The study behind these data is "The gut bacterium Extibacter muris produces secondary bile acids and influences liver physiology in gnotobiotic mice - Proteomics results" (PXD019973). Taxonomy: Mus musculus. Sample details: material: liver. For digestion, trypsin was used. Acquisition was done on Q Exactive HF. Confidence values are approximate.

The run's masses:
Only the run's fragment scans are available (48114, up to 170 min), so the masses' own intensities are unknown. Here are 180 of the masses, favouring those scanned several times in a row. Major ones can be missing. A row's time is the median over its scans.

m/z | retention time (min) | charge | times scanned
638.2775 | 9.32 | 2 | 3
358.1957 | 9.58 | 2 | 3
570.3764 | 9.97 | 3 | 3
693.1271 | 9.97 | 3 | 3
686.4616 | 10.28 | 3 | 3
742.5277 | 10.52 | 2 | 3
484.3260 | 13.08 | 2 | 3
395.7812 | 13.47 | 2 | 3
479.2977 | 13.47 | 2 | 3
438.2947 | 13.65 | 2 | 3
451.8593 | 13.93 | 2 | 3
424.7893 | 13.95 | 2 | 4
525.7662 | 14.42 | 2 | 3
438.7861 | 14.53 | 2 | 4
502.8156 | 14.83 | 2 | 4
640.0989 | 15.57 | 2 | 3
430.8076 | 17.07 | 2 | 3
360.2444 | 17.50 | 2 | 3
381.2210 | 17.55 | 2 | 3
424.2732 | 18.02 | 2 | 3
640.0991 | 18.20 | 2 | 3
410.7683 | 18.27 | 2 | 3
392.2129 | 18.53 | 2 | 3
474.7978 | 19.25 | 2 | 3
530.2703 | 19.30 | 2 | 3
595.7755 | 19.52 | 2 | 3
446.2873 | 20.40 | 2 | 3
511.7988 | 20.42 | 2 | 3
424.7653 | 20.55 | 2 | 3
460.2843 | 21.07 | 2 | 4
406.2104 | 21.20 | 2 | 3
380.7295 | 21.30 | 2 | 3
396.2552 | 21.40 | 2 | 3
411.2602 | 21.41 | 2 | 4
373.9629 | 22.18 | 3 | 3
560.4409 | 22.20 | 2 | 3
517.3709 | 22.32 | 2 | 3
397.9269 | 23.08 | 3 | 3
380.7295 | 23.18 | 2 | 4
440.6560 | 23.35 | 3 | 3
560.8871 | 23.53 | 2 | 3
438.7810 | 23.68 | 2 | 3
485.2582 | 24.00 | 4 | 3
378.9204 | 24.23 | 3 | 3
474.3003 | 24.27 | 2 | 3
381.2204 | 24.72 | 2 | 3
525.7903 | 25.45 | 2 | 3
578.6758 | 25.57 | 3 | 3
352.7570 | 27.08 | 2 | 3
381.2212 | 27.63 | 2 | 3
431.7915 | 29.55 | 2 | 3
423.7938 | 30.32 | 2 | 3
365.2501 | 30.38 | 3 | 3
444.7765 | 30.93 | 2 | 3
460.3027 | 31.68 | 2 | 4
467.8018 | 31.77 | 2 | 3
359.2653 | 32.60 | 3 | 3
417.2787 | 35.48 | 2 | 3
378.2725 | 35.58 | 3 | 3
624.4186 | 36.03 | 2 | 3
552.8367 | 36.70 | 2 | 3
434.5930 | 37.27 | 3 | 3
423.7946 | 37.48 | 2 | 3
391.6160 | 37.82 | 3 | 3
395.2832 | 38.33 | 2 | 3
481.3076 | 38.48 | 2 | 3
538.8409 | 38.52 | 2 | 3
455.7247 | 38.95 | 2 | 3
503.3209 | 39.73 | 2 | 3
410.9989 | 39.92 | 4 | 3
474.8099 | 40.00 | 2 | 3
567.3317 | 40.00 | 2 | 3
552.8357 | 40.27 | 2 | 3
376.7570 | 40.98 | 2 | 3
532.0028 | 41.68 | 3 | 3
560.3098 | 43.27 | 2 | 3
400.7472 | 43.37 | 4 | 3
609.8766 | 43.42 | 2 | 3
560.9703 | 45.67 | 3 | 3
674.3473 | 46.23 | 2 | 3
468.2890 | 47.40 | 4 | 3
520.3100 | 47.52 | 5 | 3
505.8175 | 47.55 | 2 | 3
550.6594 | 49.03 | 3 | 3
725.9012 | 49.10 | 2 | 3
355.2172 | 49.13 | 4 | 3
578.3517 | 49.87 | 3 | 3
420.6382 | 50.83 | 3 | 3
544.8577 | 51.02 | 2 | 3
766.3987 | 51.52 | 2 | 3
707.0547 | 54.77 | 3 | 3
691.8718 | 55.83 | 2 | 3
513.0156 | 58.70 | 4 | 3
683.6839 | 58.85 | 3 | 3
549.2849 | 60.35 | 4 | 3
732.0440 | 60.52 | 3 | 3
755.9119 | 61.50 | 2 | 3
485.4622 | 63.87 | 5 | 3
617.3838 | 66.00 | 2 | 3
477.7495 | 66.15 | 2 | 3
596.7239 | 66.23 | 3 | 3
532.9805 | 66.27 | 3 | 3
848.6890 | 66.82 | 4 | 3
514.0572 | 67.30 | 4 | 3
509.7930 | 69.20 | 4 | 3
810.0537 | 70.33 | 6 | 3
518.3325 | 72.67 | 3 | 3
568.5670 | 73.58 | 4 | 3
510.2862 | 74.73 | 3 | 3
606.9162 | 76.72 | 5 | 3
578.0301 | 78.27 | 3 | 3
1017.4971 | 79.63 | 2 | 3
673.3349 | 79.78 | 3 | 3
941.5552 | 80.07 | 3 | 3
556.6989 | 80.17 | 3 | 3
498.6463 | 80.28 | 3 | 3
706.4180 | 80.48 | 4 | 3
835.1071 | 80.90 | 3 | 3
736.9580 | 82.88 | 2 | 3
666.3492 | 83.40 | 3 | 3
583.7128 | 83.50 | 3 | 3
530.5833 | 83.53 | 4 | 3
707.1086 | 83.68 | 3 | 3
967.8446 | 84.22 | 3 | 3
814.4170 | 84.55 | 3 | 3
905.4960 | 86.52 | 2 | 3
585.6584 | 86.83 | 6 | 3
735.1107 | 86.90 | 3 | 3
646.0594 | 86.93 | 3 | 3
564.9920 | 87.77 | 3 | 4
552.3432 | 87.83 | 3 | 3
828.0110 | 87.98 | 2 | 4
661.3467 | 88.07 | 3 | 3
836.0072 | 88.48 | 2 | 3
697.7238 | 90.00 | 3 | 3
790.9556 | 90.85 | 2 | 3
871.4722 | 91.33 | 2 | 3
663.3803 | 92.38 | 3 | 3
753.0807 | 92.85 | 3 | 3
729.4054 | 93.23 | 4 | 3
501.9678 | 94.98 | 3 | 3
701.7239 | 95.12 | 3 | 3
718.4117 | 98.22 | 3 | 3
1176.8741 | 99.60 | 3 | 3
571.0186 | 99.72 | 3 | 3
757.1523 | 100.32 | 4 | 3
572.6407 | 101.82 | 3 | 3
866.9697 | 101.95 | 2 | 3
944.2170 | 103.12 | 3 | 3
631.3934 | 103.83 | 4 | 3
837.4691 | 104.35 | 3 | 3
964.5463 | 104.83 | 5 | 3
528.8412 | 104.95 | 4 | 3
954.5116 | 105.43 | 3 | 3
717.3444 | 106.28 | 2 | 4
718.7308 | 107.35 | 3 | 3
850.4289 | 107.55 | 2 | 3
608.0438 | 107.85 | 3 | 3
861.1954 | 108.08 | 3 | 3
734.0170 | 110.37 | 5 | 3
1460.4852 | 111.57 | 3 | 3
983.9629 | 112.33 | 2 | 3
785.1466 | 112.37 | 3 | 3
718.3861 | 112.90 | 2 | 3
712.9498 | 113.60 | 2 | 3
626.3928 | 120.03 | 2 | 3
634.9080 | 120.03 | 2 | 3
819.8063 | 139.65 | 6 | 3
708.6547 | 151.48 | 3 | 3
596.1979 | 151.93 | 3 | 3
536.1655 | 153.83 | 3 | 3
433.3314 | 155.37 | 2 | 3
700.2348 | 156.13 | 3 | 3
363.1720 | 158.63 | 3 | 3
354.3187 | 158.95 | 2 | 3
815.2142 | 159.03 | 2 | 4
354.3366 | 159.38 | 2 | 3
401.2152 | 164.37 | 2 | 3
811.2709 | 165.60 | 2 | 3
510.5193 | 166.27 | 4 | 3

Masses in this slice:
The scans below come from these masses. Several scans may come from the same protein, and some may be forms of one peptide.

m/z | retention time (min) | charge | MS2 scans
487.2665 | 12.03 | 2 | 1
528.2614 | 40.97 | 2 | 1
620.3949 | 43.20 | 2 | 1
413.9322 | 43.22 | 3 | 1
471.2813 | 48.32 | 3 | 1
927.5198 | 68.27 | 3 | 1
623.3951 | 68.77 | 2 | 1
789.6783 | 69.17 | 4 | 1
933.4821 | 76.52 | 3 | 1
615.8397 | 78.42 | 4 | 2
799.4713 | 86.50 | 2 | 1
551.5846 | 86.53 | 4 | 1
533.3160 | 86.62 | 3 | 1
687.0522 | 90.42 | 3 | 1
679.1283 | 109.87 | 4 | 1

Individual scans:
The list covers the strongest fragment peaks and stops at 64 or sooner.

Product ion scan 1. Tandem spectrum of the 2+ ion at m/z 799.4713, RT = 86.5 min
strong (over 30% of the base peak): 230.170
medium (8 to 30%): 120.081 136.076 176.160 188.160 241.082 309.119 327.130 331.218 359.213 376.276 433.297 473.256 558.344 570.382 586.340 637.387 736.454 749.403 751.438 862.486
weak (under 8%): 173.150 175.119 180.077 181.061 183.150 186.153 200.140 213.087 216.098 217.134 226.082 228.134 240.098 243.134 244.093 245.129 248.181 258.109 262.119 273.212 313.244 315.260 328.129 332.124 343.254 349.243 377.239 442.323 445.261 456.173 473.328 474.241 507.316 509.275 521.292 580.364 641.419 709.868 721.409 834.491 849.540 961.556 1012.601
Proposed sequence: [+229.1629]-ENLYLVGFGK[+229.1629]
Match confidence: 0.99
Protein: Glycerate kinase (Glyctk, Q8QZY2)
Identified fragments:
376.276,y1
433.297,y2
580.364,y3
637.387,y4
736.454,y5
849.540,y6
1012.601,y7
359.213,b1
473.256,b2
586.340,b3
749.403,b4
862.486,b5
961.556,b6
331.218,a1
445.261,a2
558.344,a3
721.409,a4
834.491,a5
200.140,int. NL-CO
228.134,int. NL
262.119,int. GFG
120.081,F immonium
136.076,Y immonium
230.170,cleaved tag

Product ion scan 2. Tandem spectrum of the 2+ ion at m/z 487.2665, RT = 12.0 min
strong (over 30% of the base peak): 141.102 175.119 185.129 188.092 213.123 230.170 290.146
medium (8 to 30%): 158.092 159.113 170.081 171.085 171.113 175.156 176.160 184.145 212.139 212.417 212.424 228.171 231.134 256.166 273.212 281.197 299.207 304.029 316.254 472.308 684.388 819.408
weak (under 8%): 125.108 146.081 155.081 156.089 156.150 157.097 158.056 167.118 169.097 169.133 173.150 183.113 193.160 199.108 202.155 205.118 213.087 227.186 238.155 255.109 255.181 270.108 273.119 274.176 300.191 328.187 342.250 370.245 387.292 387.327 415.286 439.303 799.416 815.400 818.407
Proposed sequence: no peptide assigned

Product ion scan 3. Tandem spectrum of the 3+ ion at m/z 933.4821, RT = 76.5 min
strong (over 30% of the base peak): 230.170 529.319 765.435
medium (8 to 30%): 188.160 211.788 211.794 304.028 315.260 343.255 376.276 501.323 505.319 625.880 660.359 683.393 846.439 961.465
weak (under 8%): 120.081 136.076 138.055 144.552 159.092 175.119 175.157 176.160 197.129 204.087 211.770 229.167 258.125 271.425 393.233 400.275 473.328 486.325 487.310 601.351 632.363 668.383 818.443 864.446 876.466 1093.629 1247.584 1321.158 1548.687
Proposed sequence: [+229.1629]-LGEMWN[+0.9840]NTAADDK[+229.1629]QPYEK[+229.1629]
Match confidence: 0.98
Protein: High mobility group protein B1 (Hmgb1, P63158)
Identified fragments:
376.276,y1
505.319,y2
668.383,y3
765.435,y4
625.880,y6++
683.393,y7++
343.255,b1
400.275,b2
529.319,b3
660.359,b4
846.439,b5
961.465,b6
1247.584,b9
1548.687,b12
487.310,y2-H2O
876.466,y5-NH3
315.260,a1
501.323,a3
632.363,a4
818.443,a5
486.325,int. K[+229.1629]Q
601.351,int. DK[+229.1629]Q
136.076,Y immonium
159.092,W immonium
230.170,cleaved tag

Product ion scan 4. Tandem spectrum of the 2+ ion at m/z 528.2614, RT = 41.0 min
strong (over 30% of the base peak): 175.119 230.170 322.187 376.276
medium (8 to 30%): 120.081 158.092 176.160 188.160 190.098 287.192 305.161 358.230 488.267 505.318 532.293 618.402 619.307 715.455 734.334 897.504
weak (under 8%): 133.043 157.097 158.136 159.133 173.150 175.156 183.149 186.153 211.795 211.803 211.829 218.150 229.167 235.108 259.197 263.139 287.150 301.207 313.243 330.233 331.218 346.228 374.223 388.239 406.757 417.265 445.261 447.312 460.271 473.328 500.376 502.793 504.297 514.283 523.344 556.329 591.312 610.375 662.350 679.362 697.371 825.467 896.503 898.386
Proposed sequence: [+229.1629]-GSNMDFR
Match confidence: 0.99
Protein: Eukaryotic translation initiation factor 4H (Eif4h, Q9WUK2)
Identified fragments:
175.119,y1
322.187,y2
287.192,b1
374.223,b2
488.267,b3
619.307,b4
734.334,b5
158.092,y1-NH3
305.161,y2-NH3
259.197,a1
346.228,a2
460.271,a3
591.312,a4
120.081,F immonium
230.170,cleaved tag

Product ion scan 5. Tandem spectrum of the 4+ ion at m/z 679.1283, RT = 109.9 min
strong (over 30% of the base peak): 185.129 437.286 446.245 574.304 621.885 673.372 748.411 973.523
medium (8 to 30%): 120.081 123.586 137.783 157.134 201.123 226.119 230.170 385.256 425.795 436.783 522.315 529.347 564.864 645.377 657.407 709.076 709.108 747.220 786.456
Proposed sequence: unassigned

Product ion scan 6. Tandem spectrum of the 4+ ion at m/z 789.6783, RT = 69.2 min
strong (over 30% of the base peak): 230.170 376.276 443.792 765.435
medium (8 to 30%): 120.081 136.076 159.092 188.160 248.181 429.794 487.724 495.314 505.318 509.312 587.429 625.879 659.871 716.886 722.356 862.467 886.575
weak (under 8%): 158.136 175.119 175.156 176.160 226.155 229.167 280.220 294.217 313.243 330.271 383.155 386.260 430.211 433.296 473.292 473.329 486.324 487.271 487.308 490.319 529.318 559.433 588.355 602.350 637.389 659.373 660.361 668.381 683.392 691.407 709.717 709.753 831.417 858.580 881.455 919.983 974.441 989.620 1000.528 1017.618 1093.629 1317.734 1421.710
Compared with scan 3, the neutral mass is about 357.26 Da heavier. Recurring here: that scan's y1, y2, y3, y4, y6++ and y7++. Moved by the same mass: that scan's b3 to 886.575 (b4 here), b4 to 1017.618 (b5 here).
Proposed sequence: [+229.1629]-K[+229.1629]LGEMWNN[+0.9840]TAADDK[+229.1629]QPYEK[+229.1629]
Match confidence: 0.98
Protein: High mobility group protein B1 (Hmgb1, P63158)
Identified fragments:
376.276,y1
505.318,y2
668.381,y3
765.435,y4
625.879,y6++
683.392,y7++
862.467,y11++
919.983,y12++
587.429,b1
294.217,b1++
886.575,b4
443.792,b4++
1017.618,b5
509.312,b5++
602.350,b6++
1317.734,b7
659.373,b7++
716.886,b8++
487.308,y2-H2O
559.433,a1
858.580,a4
989.620,a5
473.292,int. DK[+229.1629]
486.324,int. K[+229.1629]Q
136.076,Y immonium
159.092,W immonium
230.170,cleaved tag
659.871,b7++ M+1

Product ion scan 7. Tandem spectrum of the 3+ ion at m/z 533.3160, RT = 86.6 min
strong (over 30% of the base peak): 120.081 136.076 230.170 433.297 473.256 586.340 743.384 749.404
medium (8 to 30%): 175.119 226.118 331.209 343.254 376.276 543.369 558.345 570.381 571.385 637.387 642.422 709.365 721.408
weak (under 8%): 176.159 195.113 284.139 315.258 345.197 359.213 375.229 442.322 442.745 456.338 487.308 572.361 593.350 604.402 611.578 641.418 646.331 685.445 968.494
Same neutral mass as scan 1, in a different charge state and at about the same time. The peaks in common include that scan's b1, b2, b3, b4, y1, y2 and y4.
Proposed sequence: [+229.1629]-ENLYLVGFGK[+229.1629]
Match confidence: 0.99
Protein: Glycerate kinase (Glyctk, Q8QZY2)
Identified fragments:
376.276,y1
433.297,y2
637.387,y4
359.213,b1
473.256,b2
586.340,b3
749.404,b4
558.345,a3
721.408,a4
120.081,F immonium
136.076,Y immonium
230.170,cleaved tag

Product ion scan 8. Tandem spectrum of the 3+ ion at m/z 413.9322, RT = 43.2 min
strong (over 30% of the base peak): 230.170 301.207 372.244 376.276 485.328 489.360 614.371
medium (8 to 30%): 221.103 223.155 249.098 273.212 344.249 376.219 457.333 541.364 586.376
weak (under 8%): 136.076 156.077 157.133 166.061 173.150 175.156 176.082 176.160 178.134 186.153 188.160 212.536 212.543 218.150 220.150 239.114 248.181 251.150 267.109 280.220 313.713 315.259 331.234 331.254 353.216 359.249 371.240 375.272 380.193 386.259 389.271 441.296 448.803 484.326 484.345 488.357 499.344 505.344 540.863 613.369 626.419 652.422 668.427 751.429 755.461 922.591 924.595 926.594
Proposed sequence: [+229.1629]-AAIEHIK[+229.1629]
Match confidence: 0.99
Protein: Apolipoprotein C-I (Apoc1, P34928)
Identified fragments:
376.276,y1
489.360,y2
626.419,y3
313.713,y3++
755.461,y4
301.207,b1
372.244,b2
485.328,b3
614.371,b4
751.429,b5
376.219,b5++
359.249,y1-NH3
273.212,a1
344.249,a2
457.333,a3
586.376,a4
223.155,int. HI-CO
239.114,int. EH-CO
249.098,int. EH-H2O
251.150,int. HI
267.109,int. EH
380.193,int. IEH
230.170,cleaved tag

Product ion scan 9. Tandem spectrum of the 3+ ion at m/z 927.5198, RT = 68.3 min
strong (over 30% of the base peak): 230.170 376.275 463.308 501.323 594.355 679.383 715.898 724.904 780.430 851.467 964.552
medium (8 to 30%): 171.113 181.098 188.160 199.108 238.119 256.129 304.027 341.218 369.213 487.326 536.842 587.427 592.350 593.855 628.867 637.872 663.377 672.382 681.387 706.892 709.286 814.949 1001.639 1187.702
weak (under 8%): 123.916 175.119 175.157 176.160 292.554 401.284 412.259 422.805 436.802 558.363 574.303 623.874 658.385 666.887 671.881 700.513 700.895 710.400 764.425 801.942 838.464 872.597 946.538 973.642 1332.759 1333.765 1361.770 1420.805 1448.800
Proposed sequence: [+229.1629]-K[+229.1629]LTAEADSSSPTGILATSESK[+229.1629]
Match confidence: 0.99
Protein: Shootin-1 (Shtn1, Q8K2Q9)
Identified fragments:
376.275,y1
463.308,y2
592.350,y3
679.383,y4
780.430,y5
851.467,y6
964.552,y7
1332.759,y11
666.887,y11++
710.400,y12++
587.427,b1
700.513,b2
401.284,b3++
872.597,b4
436.802,b4++
1001.639,b5
501.323,b5++
536.842,b6++
1187.702,b7
594.355,b7++
637.872,b8++
1361.770,b9
681.387,b9++
1448.800,b10
724.904,b10++
946.538,y7-H2O
628.867,b8-H2O++
672.382,b9-H2O++
715.898,b10-H2O++
764.425,b11-H2O++
814.949,b12-H2O++
973.642,a5
1333.765,a9
1420.805,a10
171.113,int. GI
181.098,int. PT-H2O
199.108,int. PT
238.119,int. PTG-H2O
256.129,int. PTG
369.213,int. PTGI
230.170,cleaved tag

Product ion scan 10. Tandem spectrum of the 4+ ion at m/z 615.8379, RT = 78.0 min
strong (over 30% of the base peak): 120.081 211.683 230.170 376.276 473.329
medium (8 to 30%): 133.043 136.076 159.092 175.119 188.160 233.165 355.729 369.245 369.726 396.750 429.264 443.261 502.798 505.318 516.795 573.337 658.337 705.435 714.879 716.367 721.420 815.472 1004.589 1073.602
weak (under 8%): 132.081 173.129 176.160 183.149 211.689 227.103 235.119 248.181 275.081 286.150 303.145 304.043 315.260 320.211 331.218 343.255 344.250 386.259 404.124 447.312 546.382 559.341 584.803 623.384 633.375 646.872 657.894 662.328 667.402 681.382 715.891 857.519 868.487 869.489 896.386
Proposed sequence: [+229.1629]-RPPSAFFLFC[+57.0215]SEYRPK[+229.1629]
Match confidence: 0.99
Protein: High mobility group protein B1 (Hmgb1, P63158)
Identified fragments:
376.276,y1
473.329,y2
396.750,y4++
584.803,y7++
658.337,y8++
714.879,y9++
369.726,b5++
443.261,b6++
516.795,b7++
573.337,b8++
646.872,b9++
721.420,b5-NH3
868.487,b6-NH3
120.081,F immonium
133.043,C(cam) immonium
136.076,Y immonium
230.170,cleaved tag

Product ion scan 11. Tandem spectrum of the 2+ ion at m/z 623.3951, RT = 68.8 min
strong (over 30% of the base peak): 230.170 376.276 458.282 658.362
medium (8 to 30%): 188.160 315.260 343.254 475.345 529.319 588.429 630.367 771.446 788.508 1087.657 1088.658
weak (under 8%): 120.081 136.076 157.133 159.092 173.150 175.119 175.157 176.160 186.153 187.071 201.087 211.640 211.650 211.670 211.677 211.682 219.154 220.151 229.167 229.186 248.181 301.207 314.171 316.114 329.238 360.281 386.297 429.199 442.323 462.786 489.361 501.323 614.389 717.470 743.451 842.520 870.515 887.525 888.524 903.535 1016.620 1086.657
Proposed sequence: [+229.1629]-LDAELVK[+229.1629]
Match confidence: 0.99
Protein: Charged multivesicular body protein 5 (Chmp5, Q9D7S9)
Identified fragments:
376.276,y1
475.345,y2
588.429,y3
717.470,y4
788.508,y5
903.535,y6
343.254,b1
458.282,b2
529.319,b3
658.362,b4
771.446,b5
870.515,b6
315.260,a1
501.323,a3
630.367,a4
743.451,a5
842.520,a6
614.389,p-H2O++
187.071,int. DA
201.087,int. AE
314.171,int. AEL
316.114,int. DAE
429.199,int. DAEL
230.170,cleaved tag

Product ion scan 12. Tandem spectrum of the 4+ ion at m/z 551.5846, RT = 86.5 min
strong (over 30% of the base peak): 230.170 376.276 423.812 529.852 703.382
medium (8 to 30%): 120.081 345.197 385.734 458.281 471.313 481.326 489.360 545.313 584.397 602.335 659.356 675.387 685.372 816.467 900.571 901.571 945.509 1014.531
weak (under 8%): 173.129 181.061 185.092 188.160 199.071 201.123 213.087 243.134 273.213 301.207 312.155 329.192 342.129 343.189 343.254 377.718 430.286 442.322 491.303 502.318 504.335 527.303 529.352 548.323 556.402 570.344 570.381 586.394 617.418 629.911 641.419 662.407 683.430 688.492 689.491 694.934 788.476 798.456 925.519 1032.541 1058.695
Proposed sequence: [+229.1629]-DLSGTLESIPDK[+229.1629]LK[+229.1629]
Match confidence: 0.99
Protein: Apolipoprotein C-I (Apoc1, P34928)
Identified fragments:
376.276,y1
489.360,y2
423.812,y3++
481.326,y4++
1058.695,y5
529.852,y5++
586.394,y6++
629.911,y7++
345.197,b1
458.281,b2
545.313,b3
602.335,b4
703.382,b5
816.467,b6
945.509,b7
1032.541,b8
527.303,b3-H2O
685.372,b5-H2O
798.456,b6-H2O
1014.531,b8-H2O
430.286,a2
675.387,a5
788.476,a6
173.129,int. LS-CO
185.092,int. PD-CO
201.123,int. LS
213.087,int. PD
243.134,int. LE
570.344,int. PDK[+229.1629]
683.430,int. IPDK[+229.1629]
230.170,cleaved tag

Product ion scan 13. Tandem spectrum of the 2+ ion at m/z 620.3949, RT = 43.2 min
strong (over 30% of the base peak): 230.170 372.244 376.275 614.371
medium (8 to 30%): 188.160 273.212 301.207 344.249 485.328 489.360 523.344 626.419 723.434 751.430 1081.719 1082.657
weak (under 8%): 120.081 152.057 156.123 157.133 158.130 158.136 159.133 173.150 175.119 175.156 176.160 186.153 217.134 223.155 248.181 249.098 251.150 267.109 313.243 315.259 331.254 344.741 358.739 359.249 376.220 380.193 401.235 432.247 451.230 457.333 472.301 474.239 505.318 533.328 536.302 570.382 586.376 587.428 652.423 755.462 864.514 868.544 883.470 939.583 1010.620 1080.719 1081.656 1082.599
The same neutral mass as scan 8, at another charge and at about the same time. The peaks in common include scan 8's b3, b4, b5, b5++, y1, y2, y3 and y4.
Proposed sequence: [+229.1629]-AAIEHIK[+229.1629]
Match confidence: 0.99
Protein: Apolipoprotein C-I (Apoc1, P34928)
Identified fragments:
376.275,y1
489.360,y2
626.419,y3
755.462,y4
868.544,y5
939.583,y6
301.207,b1
372.244,b2
485.328,b3
614.371,b4
751.430,b5
376.220,b5++
864.514,b6
359.249,y1-NH3
273.212,a1
344.249,a2
457.333,a3
586.376,a4
723.434,a5
223.155,int. HI-CO
249.098,int. EH-H2O
251.150,int. HI
267.109,int. EH
380.193,int. IEH
451.230,int. AIEH
230.170,cleaved tag

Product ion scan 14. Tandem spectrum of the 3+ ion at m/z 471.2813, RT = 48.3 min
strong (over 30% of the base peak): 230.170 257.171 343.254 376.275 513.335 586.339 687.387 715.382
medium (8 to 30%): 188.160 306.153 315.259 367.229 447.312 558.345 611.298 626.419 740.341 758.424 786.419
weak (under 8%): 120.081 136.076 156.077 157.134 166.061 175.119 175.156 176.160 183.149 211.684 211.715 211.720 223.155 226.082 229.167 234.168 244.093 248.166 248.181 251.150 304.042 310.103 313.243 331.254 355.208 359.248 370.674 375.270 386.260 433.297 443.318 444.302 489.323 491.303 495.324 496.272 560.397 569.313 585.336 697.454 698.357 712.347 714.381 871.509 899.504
Proposed sequence: [+229.1629]-LENEALHK[+229.1629]
Match confidence: 0.99
Protein: Shootin-1 (Shtn1, Q8K2Q9)
Identified fragments:
376.275,y1
513.335,y2
257.171,y2++
626.419,y3
697.454,y4
343.254,b1
586.339,b3
715.382,b4
786.419,b5
899.504,b6
359.248,y1-NH3
495.324,y2-H2O
569.313,b3-NH3
698.357,b4-NH3
315.259,a1
444.302,a2
558.345,a3
687.387,a4
758.424,a5
871.509,a6
223.155,int. LH-CO
226.082,int. EN-H2O
244.093,int. EN
251.150,int. LH
230.170,cleaved tag

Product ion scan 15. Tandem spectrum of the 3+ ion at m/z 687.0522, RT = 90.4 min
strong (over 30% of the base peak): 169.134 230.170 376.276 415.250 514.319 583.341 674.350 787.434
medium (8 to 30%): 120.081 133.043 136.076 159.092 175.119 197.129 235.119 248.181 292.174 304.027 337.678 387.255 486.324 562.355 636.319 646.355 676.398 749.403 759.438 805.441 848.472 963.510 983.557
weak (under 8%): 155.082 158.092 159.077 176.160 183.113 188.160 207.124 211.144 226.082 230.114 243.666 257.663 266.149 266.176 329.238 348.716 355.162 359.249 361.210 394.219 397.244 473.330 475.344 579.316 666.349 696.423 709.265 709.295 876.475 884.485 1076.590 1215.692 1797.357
Proposed sequence: [+229.1629]-GQVC[+57.0215]LPVISAENWK[+229.1629]
Match confidence: 0.99
Protein: Ubiquitin-conjugating enzyme E2 L3 (Ube2l3, P68037)
Identified fragments:
376.276,y1
562.355,y2
676.398,y3
805.441,y4
876.475,y5
963.510,y6
1076.590,y7
415.250,b2
514.319,b3
674.350,b4
787.434,b5
884.485,b6
983.557,b7
359.249,y1-NH3
394.219,y4-H2O++
397.244,b2-H2O
387.255,a2
486.324,a3
646.355,a4
759.438,a5
159.077,int. SA
169.134,int. PV-CO
197.129,int. PV
211.144,int. LP
133.043,C(cam) immonium
159.092,W immonium
230.170,cleaved tag

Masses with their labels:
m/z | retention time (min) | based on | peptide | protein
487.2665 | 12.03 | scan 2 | not assigned | -
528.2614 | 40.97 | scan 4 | [+229.1629]-GSNMDFR | Eif4h
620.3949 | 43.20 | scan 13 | [+229.1629]-AAIEHIK[+229.1629] | Apoc1
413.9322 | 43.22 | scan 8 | [+229.1629]-AAIEHIK[+229.1629] | Apoc1
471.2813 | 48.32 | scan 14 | [+229.1629]-LENEALHK[+229.1629] | Shtn1
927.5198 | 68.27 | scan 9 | [+229.1629]-K[+229.1629]LTAEADSSSPTGILATSESK[+229.1629] | Shtn1
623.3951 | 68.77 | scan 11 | [+229.1629]-LDAELVK[+229.1629] | Chmp5
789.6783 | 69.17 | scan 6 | [+229.1629]-K[+229.1629]LGEMWNN[+0.9840]TAADDK[+229.1629]QPYEK[+229.1629] | Hmgb1
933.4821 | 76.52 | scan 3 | [+229.1629]-LGEMWN[+0.9840]NTAADDK[+229.1629]QPYEK[+229.1629] | Hmgb1
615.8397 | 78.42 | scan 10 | [+229.1629]-RPPSAFFLFC[+57.0215]SEYRPK[+229.1629] | Hmgb1
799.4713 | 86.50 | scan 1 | [+229.1629]-ENLYLVGFGK[+229.1629] | Glyctk
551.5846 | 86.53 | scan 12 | [+229.1629]-DLSGTLESIPDK[+229.1629]LK[+229.1629] | Apoc1
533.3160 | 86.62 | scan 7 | [+229.1629]-ENLYLVGFGK[+229.1629] | Glyctk
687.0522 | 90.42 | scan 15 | [+229.1629]-GQVC[+57.0215]LPVISAENWK[+229.1629] | Ube2l3
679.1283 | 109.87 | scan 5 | not assigned | -

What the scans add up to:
- Scans 3, 6 and 10: 3 peptides of High mobility group protein B1 (Hmgb1, P63158). These scans cover residues 97-112 and 128-146 of its 215 residues.
- Scans 8, 12 and 13: 2 peptides of Apolipoprotein C-I (Apoc1, P34928). These scans cover residues 29-42 and 54-60 of its 88 residues.
- Scans 9 and 14: 2 peptides of Shootin-1 (Shtn1, Q8K2Q9). These scans cover residues 294-301 and 485-505 of its 631 residues.